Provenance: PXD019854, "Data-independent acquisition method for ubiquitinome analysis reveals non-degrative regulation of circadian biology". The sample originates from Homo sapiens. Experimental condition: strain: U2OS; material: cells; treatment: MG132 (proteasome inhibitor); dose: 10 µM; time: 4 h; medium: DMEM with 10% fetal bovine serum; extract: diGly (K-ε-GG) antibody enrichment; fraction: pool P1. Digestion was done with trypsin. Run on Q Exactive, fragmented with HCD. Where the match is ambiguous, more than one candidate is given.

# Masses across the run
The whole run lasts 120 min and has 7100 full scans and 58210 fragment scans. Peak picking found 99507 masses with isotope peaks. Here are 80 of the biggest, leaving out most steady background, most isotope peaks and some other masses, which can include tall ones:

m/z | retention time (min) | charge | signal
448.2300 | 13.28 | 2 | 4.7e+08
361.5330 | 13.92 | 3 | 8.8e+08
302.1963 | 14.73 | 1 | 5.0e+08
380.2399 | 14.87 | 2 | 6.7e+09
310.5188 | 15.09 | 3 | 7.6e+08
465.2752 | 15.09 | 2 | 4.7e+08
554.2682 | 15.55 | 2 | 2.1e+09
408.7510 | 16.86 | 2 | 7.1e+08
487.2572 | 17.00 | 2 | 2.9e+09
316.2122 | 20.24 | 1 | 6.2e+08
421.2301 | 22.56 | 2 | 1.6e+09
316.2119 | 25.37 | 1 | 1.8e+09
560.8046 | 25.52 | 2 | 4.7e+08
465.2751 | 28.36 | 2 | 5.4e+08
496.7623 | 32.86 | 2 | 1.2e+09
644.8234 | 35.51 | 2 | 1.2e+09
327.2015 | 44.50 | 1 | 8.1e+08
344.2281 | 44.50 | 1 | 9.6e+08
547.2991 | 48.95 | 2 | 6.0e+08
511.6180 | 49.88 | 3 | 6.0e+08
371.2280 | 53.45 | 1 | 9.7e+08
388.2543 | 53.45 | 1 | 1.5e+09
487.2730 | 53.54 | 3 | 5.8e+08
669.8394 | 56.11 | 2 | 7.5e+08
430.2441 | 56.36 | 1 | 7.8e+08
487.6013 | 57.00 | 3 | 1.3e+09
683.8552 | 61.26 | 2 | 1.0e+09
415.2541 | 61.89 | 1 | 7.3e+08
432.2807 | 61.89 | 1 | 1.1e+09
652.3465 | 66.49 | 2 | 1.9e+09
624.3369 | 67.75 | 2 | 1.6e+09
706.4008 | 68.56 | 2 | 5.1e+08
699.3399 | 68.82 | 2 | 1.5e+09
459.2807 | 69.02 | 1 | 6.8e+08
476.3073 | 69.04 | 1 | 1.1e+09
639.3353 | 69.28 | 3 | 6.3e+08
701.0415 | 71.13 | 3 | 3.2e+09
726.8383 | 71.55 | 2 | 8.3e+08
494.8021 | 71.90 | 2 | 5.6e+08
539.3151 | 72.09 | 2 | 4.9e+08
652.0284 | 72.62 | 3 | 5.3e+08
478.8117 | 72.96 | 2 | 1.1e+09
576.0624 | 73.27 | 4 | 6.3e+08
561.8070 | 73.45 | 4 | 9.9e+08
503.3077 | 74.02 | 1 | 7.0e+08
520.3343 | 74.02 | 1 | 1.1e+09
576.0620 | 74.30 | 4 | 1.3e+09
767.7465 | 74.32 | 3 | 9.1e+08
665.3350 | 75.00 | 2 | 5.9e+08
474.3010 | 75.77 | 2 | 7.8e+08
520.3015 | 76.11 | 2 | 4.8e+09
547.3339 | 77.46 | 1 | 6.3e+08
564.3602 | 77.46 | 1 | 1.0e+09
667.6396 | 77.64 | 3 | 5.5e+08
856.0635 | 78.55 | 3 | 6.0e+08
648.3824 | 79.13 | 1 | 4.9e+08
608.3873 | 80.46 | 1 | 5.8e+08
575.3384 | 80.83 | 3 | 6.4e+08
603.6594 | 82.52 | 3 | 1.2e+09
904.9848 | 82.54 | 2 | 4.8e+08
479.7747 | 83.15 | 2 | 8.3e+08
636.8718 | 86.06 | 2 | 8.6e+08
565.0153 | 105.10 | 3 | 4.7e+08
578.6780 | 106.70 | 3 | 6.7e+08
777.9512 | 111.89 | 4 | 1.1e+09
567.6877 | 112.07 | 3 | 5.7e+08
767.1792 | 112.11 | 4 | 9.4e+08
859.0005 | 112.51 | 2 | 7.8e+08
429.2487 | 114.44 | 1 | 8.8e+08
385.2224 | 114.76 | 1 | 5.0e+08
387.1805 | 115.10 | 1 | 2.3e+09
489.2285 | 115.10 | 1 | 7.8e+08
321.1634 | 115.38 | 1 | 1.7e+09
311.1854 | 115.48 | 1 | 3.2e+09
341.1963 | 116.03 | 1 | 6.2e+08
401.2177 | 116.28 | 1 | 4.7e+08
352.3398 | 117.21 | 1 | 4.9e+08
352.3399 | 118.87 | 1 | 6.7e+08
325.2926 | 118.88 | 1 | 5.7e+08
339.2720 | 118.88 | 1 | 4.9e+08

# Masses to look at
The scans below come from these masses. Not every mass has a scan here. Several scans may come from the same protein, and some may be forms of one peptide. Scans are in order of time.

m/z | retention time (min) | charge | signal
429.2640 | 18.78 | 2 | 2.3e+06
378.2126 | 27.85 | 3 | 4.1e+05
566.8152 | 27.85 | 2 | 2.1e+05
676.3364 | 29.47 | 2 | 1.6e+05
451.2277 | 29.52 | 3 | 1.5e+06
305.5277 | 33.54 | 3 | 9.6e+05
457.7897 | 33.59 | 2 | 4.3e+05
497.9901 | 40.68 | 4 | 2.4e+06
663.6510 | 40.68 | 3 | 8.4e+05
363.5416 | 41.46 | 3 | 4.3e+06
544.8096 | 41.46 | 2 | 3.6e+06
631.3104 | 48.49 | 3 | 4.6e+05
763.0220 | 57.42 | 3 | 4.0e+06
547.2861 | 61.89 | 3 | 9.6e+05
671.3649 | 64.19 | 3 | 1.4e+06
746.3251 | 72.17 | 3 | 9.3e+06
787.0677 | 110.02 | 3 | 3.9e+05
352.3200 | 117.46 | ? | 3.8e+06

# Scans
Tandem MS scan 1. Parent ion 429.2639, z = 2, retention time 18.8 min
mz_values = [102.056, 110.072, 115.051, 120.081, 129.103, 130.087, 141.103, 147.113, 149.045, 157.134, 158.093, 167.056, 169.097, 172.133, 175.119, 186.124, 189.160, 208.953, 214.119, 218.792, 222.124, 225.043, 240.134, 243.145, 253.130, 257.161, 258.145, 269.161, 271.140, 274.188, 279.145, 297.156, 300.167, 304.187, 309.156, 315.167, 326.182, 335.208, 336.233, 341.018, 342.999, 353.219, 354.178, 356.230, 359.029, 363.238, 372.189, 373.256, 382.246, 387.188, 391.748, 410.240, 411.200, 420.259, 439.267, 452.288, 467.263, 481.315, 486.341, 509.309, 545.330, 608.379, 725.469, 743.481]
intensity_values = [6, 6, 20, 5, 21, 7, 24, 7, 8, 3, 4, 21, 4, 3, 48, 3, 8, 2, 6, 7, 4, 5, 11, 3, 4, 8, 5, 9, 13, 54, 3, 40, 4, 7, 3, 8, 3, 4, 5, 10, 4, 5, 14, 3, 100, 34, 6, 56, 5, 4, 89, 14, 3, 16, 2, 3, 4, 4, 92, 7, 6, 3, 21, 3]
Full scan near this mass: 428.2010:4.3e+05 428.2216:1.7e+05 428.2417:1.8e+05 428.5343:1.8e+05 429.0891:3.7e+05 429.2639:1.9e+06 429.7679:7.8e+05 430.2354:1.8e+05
Peptide: KQDLVVR
Reliability: 70%
Source protein: Armadillo repeat-containing protein 2 (ARMC2, Q8NEN0), if the peptide is right
Explained peaks: 158.093 [y1-NH3]; 175.119 [y1]; 240.134 [b2-NH3]; 257.161 [b2]; 274.188 [y2]; 354.178 [b3-H2O]; 356.230 [y3-NH3]; 372.189 [b3]; 373.256 [y3]; 420.259 [p-H2O^2+]; 467.263 [b4-H2O]; 486.341 [y4]

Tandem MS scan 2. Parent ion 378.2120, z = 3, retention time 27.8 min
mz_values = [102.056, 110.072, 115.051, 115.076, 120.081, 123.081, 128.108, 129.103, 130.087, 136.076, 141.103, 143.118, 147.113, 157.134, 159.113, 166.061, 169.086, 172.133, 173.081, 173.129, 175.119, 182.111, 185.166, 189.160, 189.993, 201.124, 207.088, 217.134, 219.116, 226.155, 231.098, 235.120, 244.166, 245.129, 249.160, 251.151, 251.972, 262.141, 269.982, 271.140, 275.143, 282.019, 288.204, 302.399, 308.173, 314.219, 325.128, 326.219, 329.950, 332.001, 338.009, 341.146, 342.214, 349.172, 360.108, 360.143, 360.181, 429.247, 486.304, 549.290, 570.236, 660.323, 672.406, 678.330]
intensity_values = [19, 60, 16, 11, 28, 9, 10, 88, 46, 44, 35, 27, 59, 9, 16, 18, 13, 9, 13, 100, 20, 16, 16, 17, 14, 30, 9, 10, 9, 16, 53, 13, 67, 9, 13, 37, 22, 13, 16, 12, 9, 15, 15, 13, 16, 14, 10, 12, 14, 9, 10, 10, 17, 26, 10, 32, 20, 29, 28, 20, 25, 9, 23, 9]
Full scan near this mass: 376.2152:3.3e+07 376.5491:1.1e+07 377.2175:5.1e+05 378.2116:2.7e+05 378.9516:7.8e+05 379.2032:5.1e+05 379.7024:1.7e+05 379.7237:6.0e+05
Peptide: K[GG]VLESLSDK
Reliability: 99%
Source protein: Uncharacterized protein C20orf96 (C20orf96, Q9NUD7)
Explained peaks: 102.056 [imm(E)]; 129.103 [y1-H2O]; 130.087 [y1-NH3]; 147.113 [y1]; 262.141 [y2]; 314.219 [a2]; 342.214 [b2]; 349.172 [y3]; 549.290 [y5]; 660.323 [y6-H2O]; 678.330 [y6]

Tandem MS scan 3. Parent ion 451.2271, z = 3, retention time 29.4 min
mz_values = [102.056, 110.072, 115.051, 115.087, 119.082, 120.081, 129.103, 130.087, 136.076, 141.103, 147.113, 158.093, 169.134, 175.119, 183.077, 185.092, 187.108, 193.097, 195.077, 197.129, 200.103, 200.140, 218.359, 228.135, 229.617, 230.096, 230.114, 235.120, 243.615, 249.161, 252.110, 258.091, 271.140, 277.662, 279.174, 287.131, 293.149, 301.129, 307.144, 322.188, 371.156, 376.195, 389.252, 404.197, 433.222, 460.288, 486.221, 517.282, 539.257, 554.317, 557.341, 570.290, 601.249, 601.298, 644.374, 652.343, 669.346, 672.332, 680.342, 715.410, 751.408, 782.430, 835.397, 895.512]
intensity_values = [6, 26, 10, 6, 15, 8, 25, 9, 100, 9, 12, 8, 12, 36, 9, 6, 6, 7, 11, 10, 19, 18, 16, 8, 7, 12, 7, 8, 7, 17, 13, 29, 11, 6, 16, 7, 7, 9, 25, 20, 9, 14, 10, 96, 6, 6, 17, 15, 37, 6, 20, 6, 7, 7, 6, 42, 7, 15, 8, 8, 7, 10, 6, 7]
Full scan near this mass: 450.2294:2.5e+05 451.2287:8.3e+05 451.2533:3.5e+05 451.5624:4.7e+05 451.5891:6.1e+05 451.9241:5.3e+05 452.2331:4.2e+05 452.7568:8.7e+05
Peptide: AK[GG]GETAYLPC[Carbamidomethyl]K
Reliability: 99%
Source protein: Coxsackievirus and adenovirus receptor (CXADR, P78310)
Explained peaks: 102.056 [imm(E)]; 129.103 [y1-H2O]; 130.087 [y1-NH3]; 136.076 [imm(Y)]; 147.113 [y1]; 307.144 [y2]; 376.195 [y6^2+]; 404.197 [y3]; 517.282 [y4]; 601.298 [b5]; 672.332 [b6]; 680.342 [y5]; 835.397 [b7]

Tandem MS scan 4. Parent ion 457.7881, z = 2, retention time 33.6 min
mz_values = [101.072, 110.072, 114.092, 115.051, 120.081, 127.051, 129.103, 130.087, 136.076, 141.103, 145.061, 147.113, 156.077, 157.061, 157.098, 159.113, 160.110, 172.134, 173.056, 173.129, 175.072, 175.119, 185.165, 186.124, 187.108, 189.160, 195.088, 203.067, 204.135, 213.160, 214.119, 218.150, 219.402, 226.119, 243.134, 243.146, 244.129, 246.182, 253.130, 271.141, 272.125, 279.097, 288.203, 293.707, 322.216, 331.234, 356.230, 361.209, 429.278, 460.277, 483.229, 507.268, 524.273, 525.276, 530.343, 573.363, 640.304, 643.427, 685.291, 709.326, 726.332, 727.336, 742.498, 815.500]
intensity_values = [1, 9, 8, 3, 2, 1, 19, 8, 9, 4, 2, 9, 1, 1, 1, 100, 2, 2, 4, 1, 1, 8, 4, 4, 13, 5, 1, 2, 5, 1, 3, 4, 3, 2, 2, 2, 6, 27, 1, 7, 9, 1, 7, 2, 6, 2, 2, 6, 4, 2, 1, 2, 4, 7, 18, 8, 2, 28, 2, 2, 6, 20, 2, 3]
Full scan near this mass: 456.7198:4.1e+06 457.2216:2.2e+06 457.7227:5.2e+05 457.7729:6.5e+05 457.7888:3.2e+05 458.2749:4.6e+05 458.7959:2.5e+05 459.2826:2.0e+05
Peptide: VK[GG]LELAK
Reliability: 90%
Source protein: Mitochondrial proton/calcium exchanger protein (LETM1, O95202) (or a close relative)
Explained peaks: 129.103 [y1-H2O]; 130.087 [y1-NH3]; 147.113 [y1]; 218.150 [y2]; 331.234 [y3]; 460.277 [y4]; 573.363 [y5]; 815.500 [y6]

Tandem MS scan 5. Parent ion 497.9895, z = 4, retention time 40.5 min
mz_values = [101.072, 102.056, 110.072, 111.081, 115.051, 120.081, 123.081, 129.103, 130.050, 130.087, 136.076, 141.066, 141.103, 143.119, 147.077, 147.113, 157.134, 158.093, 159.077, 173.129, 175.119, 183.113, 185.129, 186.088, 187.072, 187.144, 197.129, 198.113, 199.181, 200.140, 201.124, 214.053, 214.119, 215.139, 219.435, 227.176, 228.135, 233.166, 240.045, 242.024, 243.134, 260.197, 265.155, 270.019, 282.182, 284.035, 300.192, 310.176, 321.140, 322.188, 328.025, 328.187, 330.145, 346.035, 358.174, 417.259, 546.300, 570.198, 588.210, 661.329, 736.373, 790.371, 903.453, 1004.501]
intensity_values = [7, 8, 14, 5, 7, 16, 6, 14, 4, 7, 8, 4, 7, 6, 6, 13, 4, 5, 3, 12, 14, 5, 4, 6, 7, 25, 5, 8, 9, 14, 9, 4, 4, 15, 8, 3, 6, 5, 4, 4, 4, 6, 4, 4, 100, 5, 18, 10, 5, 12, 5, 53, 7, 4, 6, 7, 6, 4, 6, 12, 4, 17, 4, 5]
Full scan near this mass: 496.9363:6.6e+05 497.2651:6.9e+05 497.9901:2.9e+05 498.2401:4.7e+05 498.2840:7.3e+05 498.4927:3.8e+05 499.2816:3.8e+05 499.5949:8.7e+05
Peptide: TM[Oxidation]HDSVNALTLEDEK[GG]R
Reliability: 99%
Source protein: VPS35 endosomal protein-sorting factor-like (VPS35L, Q7Z3J2)
Explained peaks: 102.056 [imm(E)]; 110.072 [imm(H)]; 158.093 [y1-NH3]; 175.119 [y1]; 417.259 [y2]; 546.300 [y3]; 570.198 [b5-H2O]; 588.210 [b5]; 661.329 [y4]; 736.373 [y12-NH3^2+]; 790.371 [y5]; 903.453 [y6]; 1004.501 [y7]

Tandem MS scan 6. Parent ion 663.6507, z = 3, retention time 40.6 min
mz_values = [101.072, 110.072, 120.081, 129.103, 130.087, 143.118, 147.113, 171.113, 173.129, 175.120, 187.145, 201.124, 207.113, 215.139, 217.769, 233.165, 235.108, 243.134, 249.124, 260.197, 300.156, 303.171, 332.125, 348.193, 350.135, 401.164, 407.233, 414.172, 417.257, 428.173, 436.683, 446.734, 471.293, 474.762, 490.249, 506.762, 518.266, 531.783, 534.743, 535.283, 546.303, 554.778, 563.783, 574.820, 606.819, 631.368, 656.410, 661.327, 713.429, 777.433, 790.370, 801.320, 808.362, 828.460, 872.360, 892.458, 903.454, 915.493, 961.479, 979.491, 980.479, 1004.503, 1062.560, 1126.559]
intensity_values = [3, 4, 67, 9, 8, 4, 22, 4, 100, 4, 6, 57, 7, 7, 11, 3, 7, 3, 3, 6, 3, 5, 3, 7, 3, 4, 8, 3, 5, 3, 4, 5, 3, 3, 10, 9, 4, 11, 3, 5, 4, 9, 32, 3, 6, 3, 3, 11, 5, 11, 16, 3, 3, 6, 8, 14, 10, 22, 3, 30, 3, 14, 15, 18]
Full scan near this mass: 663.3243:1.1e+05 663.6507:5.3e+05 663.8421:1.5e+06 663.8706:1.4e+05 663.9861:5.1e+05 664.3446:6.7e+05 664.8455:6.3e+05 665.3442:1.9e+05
Same neutral mass as scan 5, at another charge and at about the same time. Shared peaks include scan 5's y1, y2, y3, y4, y5, y6 and y7.
Peptide: TM[Oxidation]HDSVNALTLEDEK[GG]R
Reliability: 90%
Source protein: VPS35 endosomal protein-sorting factor-like (VPS35L, Q7Z3J2)
Explained peaks: 110.072 [imm(H)]; 175.120 [y1]; 401.164 [b7^2+]; 417.257 [y2]; 428.173 [b8-NH3^2+]; 436.683 [b8^2+]; 534.743 [b10-H2O^2+]; 546.303 [y3]; 661.327 [y4]; 790.370 [y5]; 801.320 [b7]; 808.362 [b8-CH4SO]; 872.360 [b8]; 903.454 [y6]; 1004.503 [y7]

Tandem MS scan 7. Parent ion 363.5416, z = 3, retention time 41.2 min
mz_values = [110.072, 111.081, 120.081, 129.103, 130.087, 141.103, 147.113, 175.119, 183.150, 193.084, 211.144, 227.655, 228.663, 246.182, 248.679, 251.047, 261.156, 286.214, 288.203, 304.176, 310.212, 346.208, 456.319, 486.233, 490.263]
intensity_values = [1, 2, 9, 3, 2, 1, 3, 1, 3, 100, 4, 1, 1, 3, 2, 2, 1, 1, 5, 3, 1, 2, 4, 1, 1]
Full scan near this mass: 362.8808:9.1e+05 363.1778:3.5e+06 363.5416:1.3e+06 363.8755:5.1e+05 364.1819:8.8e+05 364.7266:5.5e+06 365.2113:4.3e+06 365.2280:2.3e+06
Peptide: K[GG]QDFPLVK
Reliability: 90%
Source protein: V-type proton ATPase subunit E 1 (ATP6V1E1, P36543)
Explained peaks: 120.081 [imm(F)]; 129.103 [y1-H2O]; 130.087 [y1-NH3]; 147.113 [y1]; 228.663 [y4^2+]; 246.182 [y2]; 456.319 [y4]; 486.233 [b3]

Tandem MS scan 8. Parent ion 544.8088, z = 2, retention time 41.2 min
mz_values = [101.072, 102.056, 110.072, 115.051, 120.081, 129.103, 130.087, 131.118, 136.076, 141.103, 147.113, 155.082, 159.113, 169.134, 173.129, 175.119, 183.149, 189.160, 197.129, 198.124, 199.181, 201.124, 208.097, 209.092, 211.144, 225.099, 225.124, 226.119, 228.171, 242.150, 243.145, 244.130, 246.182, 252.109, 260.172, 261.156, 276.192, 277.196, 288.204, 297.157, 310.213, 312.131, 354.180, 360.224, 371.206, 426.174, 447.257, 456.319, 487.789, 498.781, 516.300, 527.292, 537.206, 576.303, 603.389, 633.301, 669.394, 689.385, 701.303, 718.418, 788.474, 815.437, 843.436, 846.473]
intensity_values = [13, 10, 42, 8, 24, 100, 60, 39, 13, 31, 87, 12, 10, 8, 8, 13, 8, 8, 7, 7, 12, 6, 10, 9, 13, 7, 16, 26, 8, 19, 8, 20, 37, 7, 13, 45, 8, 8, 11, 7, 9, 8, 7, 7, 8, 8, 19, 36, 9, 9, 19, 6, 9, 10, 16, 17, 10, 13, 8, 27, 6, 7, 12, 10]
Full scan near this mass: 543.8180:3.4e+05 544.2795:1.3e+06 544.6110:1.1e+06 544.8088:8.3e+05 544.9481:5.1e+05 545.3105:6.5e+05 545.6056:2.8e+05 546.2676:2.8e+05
The same neutral mass as scan 7, in a different charge state and at about the same time. Recurring here: scan 7's y1, y2 and y4.
Peptide: K[GG]QDFPLVK
Reliability: 99%
Source protein: V-type proton ATPase subunit E 1 (ATP6V1E1, P36543)
Explained peaks: 101.072 [imm(Q)]; 120.081 [imm(F)]; 129.103 [y1-H2O]; 130.087 [y1-NH3]; 147.113 [y1]; 228.171 [y2-H2O]; 246.182 [y2]; 310.213 [internal-PLV]; 354.180 [b2-NH3]; 371.206 [b2]; 456.319 [y4]; 603.389 [y5]; 633.301 [b4]; 718.418 [y6]; 843.436 [b6]; 846.473 [y7]

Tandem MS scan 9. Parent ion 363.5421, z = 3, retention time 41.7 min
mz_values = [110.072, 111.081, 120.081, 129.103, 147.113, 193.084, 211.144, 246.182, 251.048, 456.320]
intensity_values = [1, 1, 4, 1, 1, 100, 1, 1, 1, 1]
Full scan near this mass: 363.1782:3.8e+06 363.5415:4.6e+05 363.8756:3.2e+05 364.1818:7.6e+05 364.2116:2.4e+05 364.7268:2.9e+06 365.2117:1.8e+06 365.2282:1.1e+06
The same neutral mass as scan 8, at another charge. Shared peaks include that scan's y1, y2 and y4.
Peptide: K[GG]QDFPLVK
Reliability: 90%
Source protein: V-type proton ATPase subunit E 1 (ATP6V1E1, P36543)
Explained peaks: 120.081 [imm(F)]; 129.103 [y1-H2O]; 147.113 [y1]; 246.182 [y2]; 456.320 [y4]

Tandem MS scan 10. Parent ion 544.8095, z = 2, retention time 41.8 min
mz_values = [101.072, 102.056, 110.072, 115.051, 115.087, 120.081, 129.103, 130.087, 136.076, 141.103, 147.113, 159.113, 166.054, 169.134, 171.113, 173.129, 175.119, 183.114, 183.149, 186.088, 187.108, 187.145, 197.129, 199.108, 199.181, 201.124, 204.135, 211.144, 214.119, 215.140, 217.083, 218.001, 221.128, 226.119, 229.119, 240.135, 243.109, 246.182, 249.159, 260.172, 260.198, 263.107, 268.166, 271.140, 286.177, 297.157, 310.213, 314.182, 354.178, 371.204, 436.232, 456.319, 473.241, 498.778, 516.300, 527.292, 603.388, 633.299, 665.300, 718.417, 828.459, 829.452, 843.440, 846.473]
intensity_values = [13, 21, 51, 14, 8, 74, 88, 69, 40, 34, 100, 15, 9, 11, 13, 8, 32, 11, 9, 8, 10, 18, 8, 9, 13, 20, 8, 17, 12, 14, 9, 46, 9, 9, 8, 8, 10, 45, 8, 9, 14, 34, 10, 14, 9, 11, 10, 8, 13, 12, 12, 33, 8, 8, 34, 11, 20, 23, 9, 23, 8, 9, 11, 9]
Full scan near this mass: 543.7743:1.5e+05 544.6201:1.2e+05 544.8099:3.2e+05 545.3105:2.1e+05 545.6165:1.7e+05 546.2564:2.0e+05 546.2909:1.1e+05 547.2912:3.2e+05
Same neutral mass as scan 9, at another charge and at about the same time. The peaks in common include that scan's y1, y2 and y4.
Peptide: K[GG]QDFPLVK
Reliability: 99%
Source protein: V-type proton ATPase subunit E 1 (ATP6V1E1, P36543)
Explained peaks: 101.072 [imm(Q)]; 120.081 [imm(F)]; 129.103 [y1-H2O]; 130.087 [y1-NH3]; 147.113 [y1]; 246.182 [y2]; 310.213 [internal-PLV]; 354.178 [b2-NH3]; 371.204 [b2]; 456.319 [y4]; 473.241 [internal-DFPL]; 603.388 [y5]; 633.299 [b4]; 718.417 [y6]; 828.459 [y7-H2O]; 829.452 [y7-NH3]; 843.440 [b6]; 846.473 [y7]

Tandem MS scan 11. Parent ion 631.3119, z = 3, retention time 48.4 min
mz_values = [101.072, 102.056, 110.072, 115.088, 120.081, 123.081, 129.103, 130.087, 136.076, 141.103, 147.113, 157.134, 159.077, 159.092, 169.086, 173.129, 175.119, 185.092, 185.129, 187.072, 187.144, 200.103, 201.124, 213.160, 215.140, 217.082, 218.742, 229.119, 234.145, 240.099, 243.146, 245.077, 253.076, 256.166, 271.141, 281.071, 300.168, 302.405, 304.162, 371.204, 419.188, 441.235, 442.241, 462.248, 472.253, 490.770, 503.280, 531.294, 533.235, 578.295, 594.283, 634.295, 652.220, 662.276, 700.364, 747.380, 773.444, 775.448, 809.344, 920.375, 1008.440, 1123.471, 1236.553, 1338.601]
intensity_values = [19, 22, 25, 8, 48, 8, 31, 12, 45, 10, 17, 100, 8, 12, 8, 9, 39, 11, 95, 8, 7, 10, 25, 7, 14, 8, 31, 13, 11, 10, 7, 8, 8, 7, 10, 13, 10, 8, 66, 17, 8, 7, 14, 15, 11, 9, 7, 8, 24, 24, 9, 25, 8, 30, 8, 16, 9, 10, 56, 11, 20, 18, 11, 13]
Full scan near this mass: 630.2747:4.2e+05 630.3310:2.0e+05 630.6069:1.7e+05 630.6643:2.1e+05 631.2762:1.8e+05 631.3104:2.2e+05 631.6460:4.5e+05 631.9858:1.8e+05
Peptide: IAAGK[GG]TLDAQFENDER
Reliability: 99%
Source protein: Telomeric repeat-binding factor 1 (TERF1, P54274)
Explained peaks: 101.072 [imm(Q)]; 102.056 [imm(E)]; 120.081 [imm(F)]; 157.134 [a2]; 159.077 [internal-DA-CO]; 175.119 [y1]; 185.129 [b2]; 187.072 [internal-DA]; 187.144 [internal-TL-CO]; 200.103 [internal-AQ]; 201.124 [internal-LD-CO]; 215.140 [internal-TL]; 217.082 [internal-DE-CO]; 229.119 [internal-LD]; 245.077 [internal-DE]; 256.166 [b3]; 300.168 [internal-GK[GG]]; 304.162 [y2]; 371.204 [internal-AGK[GG]]; 419.188 [y3]; 442.241 [internal-AAGK[GG]]; 472.253 [internal-AGK[GG]T]; 533.235 [y4]; 662.276 [y5]; 809.344 [y6]; 920.375 [y7-NH3]; 1008.440 [y8]; 1123.471 [y9]; 1236.553 [y10]

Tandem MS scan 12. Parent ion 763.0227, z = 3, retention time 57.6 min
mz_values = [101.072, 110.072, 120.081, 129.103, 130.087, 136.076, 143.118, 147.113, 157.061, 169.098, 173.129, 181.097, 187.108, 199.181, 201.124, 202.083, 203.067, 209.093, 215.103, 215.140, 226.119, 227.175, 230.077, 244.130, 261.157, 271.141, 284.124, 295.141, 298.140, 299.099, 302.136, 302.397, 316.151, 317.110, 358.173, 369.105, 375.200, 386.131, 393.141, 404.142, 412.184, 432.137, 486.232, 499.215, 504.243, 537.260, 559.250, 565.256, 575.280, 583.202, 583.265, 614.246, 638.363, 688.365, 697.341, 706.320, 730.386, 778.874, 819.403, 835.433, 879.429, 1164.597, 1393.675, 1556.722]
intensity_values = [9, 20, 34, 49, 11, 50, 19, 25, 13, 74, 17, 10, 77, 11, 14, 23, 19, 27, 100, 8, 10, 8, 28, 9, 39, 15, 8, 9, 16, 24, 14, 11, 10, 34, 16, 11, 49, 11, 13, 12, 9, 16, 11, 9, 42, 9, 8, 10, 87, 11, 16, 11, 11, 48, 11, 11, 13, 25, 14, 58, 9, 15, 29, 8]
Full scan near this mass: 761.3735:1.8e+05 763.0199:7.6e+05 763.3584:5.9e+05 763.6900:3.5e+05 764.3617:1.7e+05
Peptide: VDSNDSLYGGDSK[GG]FLAENNK
Reliability: 99%
Source protein: VPS35 endosomal protein-sorting factor-like (VPS35L, Q7Z3J2)
Explained peaks: 120.081 [imm(F)]; 129.103 [y1-H2O]; 130.087 [y1-NH3]; 136.076 [imm(Y)]; 147.113 [y1]; 173.129 [internal-SL-CO]; 187.108 [a2]; 201.124 [internal-SL]; 202.083 [internal-SN]; 203.067 [internal-DS]; 215.103 [b2]; 230.077 [internal-ND]; 244.130 [y2-NH3]; 261.157 [y2]; 284.124 [b3-H2O]; 298.140 [internal-DSL-H2O]; 299.099 [internal-DSN-H2O]; 302.136 [b3]; 316.151 [internal-DSL]; 317.110 [internal-DSN]; 358.173 [y3-NH3]; 375.200 [y3]; 393.141 [internal-YGGD]; 404.142 [internal-SNDS]; 432.137 [internal-DSND]; 486.232 [y4-H2O]; 504.243 [y4]; 575.280 [y5]; 688.365 [y6]; 697.341 [y12^2+]; 778.874 [y13^2+]; 835.433 [y7]; 1164.597 [y9]; 1393.675 [y12]

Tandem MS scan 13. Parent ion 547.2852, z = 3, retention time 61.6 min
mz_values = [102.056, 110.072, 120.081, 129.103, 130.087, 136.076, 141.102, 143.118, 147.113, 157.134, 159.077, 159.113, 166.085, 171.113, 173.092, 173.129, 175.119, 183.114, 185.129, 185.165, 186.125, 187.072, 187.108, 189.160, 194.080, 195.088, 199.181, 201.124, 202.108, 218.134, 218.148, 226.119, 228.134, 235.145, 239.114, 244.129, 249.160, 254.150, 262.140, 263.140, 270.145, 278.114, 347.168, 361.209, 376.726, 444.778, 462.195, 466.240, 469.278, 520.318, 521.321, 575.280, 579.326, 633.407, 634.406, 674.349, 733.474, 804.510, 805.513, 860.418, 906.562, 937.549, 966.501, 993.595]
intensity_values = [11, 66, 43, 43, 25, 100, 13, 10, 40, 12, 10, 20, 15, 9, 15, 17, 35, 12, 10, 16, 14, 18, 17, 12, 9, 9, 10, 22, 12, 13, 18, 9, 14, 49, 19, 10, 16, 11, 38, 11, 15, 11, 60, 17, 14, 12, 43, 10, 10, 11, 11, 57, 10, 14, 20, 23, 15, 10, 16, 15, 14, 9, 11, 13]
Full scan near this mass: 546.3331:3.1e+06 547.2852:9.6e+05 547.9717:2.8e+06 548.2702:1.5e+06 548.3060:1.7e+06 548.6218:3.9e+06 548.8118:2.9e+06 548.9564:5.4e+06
Peptide: HK[GG]SLSLGEVLDGDR
Reliability: 90%
Source protein: Transmembrane 9 superfamily member 1 (TM9SF1, O15321)
Explained peaks: 102.056 [imm(E)]; 110.072 [imm(H)]; 175.119 [y1]; 347.168 [y3]; 462.195 [y4]; 575.280 [y5]; 674.349 [y6]; 860.418 [y8]; 966.501 [b8]

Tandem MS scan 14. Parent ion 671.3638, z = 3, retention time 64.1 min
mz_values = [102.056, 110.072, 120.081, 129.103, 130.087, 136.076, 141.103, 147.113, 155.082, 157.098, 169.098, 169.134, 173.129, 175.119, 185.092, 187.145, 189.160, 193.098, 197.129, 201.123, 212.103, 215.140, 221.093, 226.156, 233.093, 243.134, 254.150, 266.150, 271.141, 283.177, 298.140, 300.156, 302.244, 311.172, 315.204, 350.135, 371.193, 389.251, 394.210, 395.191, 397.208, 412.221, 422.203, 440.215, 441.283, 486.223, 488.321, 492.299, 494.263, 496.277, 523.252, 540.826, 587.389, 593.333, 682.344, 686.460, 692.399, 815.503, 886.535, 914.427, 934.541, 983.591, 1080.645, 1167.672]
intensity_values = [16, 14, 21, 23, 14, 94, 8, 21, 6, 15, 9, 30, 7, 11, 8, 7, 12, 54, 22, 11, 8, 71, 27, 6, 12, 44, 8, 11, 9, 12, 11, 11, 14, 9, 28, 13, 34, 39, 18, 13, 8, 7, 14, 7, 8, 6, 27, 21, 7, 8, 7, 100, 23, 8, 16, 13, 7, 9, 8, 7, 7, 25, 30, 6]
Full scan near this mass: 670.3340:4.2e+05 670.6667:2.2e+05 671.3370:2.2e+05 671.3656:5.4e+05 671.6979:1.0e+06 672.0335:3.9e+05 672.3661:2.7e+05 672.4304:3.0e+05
Peptide: LEEGGPVYSPPAEVVVK[GG]K
Reliability: 99%
Source protein: Mitochondrial proton/calcium exchanger protein (LETM1, O95202)
Explained peaks: 102.056 [imm(E)]; 129.103 [y1-H2O]; 130.087 [y1-NH3]; 136.076 [imm(Y)]; 141.103 [internal-PA-CO]; 147.113 [y1]; 155.082 [internal-GP]; 157.098 [internal-SP-CO]; 169.098 [internal-PA]; 169.134 [internal-PV-CO]; 185.092 [internal-SP]; 197.129 [internal-PV]; 212.103 [internal-GGP]; 215.140 [a2]; 243.134 [b2]; 254.150 [internal-GPV]; 266.150 [internal-PPA]; 298.140 [internal-PAE]; 300.156 [internal-AEV]; 311.172 [internal-GGPV]; 389.251 [y2]; 395.191 [internal-PPAE]; 397.208 [internal-PAEV]; 441.283 [internal-VVK[GG]]; 486.223 [b5]; 488.321 [y3]; 492.299 [y8^2+]; 494.263 [internal-PPAEV]; 496.277 [internal-PAEVV]; 540.826 [y9^2+]; 587.389 [y4]; 593.333 [internal-PPAEVV]; 682.344 [b7]; 686.460 [y5]; 815.503 [y6]; 886.535 [y7]; 914.427 [b9-H2O]; 983.591 [y8]; 1080.645 [y9]; 1167.672 [y10]

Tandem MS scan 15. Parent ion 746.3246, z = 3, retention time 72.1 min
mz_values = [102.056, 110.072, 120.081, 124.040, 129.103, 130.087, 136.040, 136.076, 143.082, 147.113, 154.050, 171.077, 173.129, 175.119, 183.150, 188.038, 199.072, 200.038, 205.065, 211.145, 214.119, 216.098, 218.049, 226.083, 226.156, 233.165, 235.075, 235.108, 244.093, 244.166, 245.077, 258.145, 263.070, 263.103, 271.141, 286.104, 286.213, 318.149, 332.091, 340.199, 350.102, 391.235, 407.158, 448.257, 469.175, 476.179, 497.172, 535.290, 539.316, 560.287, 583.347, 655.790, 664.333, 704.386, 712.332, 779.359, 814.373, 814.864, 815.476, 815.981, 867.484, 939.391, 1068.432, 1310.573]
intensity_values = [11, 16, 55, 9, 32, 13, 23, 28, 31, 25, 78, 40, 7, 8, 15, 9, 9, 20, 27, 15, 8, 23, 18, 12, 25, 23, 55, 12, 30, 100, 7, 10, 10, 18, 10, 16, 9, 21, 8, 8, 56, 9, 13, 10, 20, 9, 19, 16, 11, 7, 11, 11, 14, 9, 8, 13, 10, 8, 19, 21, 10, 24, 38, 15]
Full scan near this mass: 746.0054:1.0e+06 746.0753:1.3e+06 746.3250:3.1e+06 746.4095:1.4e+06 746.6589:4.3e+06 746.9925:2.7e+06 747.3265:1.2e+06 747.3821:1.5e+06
Peptide: SM[Oxidation]DFIGM[Oxidation]IK[GG]EC[Carbamidomethyl]DESGFPK
Reliability: 99%
Source protein: VPS35 endosomal protein-sorting factor-like (VPS35L, Q7Z3J2)
Explained peaks: 102.056 [imm(E)]; 120.081 [imm(F)]; 129.103 [y1-H2O]; 130.087 [y1-NH3]; 147.113 [y1]; 171.077 [b2-CH4SO]; 226.156 [y2-H2O]; 235.075 [b2]; 244.166 [y2]; 286.104 [b3-CH4SO]; 318.149 [internal-IGM[Oxidation]]; 332.091 [b3-H2O]; 350.102 [b3]; 391.235 [y3]; 448.257 [y4]; 469.175 [a4]; 497.172 [b4]; 535.290 [y5]; 560.287 [internal-GM[Oxidation]IK[GG]]; 655.790 [y10^2+]; 664.333 [y6]; 712.332 [y11^2+]; 779.359 [y7]; 939.391 [y8]; 1068.432 [y9]; 1310.573 [y10]

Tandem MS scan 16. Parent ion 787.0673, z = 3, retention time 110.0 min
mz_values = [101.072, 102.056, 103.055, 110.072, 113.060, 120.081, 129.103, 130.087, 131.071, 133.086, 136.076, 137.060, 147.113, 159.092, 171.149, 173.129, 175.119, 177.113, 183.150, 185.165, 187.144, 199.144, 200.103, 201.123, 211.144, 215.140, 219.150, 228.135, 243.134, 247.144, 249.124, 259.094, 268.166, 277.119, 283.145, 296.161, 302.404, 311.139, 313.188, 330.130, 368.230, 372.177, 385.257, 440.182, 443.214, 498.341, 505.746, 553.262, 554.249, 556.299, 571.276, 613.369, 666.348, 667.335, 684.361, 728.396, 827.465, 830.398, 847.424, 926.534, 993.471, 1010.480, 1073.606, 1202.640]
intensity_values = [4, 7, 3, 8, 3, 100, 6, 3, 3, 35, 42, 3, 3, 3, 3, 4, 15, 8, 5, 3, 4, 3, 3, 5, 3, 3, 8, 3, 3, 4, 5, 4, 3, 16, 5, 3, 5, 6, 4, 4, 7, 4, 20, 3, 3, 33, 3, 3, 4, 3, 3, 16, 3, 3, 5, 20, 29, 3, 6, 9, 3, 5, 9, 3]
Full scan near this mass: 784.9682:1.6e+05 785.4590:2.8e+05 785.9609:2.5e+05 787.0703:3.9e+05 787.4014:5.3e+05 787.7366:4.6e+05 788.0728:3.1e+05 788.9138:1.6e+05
Peptide: QAIEELYYFEFVVDDLPIR
Reliability: 99%
Source protein: Transmembrane 9 superfamily member 1 (TM9SF1, O15321)
Explained peaks: 101.072 [a1]; 102.056 [imm(E)]; 120.081 [imm(F)]; 136.076 [imm(Y)]; 171.149 [internal-VV-CO]; 175.119 [y1]; 183.150 [internal-LP-CO]; 199.144 [internal-VV]; 200.103 [b2]; 211.144 [internal-LP]; 215.140 [internal-IE-CO]; 219.150 [internal-FV-CO]; 243.134 [internal-IE]; 247.144 [internal-FV]; 249.124 [internal-FE-CO]; 259.094 [internal-EE]; 277.119 [internal-FE]; 283.145 [internal-YF-CO]; 296.161 [b3-NH3]; 311.139 [internal-YF]; 313.188 [b3]; 330.130 [internal-VDD]; 368.230 [y3-NH3]; 372.177 [internal-IEE]; 385.257 [y3]; 440.182 [internal-YFE]; 443.214 [internal-AIEE]; 498.341 [y4]; 553.262 [b5-H2O]; 554.249 [b5-NH3]; 571.276 [b5]; 613.369 [y5]; 666.348 [b6-H2O]; 667.335 [b6-NH3]; 684.361 [b6]; 728.396 [y6]; 827.465 [y7]; 830.398 [b7-NH3]; 847.424 [b7]; 926.534 [y8]; 1010.480 [b8]; 1073.606 [y9]; 1202.640 [y10]

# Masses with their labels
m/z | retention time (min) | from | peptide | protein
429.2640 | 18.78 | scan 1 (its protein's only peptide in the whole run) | KQDLVVR (uncertain) | ARMC2, if the peptide is right (rests on one peptide)
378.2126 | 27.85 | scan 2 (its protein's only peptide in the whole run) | K[GG]VLESLSDK | C20orf96 (rests on one peptide)
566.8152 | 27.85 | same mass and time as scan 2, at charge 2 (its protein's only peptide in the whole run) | K[GG]VLESLSDK | C20orf96 (rests on one peptide)
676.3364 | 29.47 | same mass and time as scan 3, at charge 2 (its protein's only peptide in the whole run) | AK[GG]GETAYLPC[Carbamidomethyl]K | CXADR (rests on one peptide)
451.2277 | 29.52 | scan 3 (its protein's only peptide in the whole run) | AK[GG]GETAYLPC[Carbamidomethyl]K | CXADR (rests on one peptide)
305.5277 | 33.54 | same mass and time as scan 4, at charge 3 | VK[GG]LELAK | LETM1 (or a close relative)
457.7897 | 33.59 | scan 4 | VK[GG]LELAK | LETM1 (or a close relative)
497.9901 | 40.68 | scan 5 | TM[Oxidation]HDSVNALTLEDEK[GG]R | VPS35L
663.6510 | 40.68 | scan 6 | TM[Oxidation]HDSVNALTLEDEK[GG]R | VPS35L
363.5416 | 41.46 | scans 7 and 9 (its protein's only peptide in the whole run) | K[GG]QDFPLVK | ATP6V1E1 (rests on one peptide)
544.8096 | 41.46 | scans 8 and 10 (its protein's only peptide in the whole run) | K[GG]QDFPLVK | ATP6V1E1 (rests on one peptide)
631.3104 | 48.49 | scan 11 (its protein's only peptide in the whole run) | IAAGK[GG]TLDAQFENDER | TERF1 (rests on one peptide)
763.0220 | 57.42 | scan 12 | VDSNDSLYGGDSK[GG]FLAENNK | VPS35L
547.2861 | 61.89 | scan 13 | HK[GG]SLSLGEVLDGDR | TM9SF1
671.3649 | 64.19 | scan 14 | LEEGGPVYSPPAEVVVK[GG]K | LETM1
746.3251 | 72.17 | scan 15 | SM[Oxidation]DFIGM[Oxidation]IK[GG]EC[Carbamidomethyl]DESGFPK | VPS35L
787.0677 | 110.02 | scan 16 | QAIEELYYFEFVVDDLPIR | TM9SF1
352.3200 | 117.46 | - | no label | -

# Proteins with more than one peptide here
- Scans 4 and 14: 2 peptides of Mitochondrial proton/calcium exchanger protein (LETM1, O95202). These scans cover residues 134-151 and 256-262 of its 739 residues. 1 of the peptides could also come from a close relative.
- Scans 5, 6, 12 and 15: 3 peptides of VPS35 endosomal protein-sorting factor-like (VPS35L, Q7Z3J2). These scans cover residues 444-461, 616-631 and 843-862 of its 963 residues.
- Scans 13 and 16: 2 peptides of Transmembrane 9 superfamily member 1 (TM9SF1, O15321). These scans cover residues 74-87 and 121-139 of its 606 residues.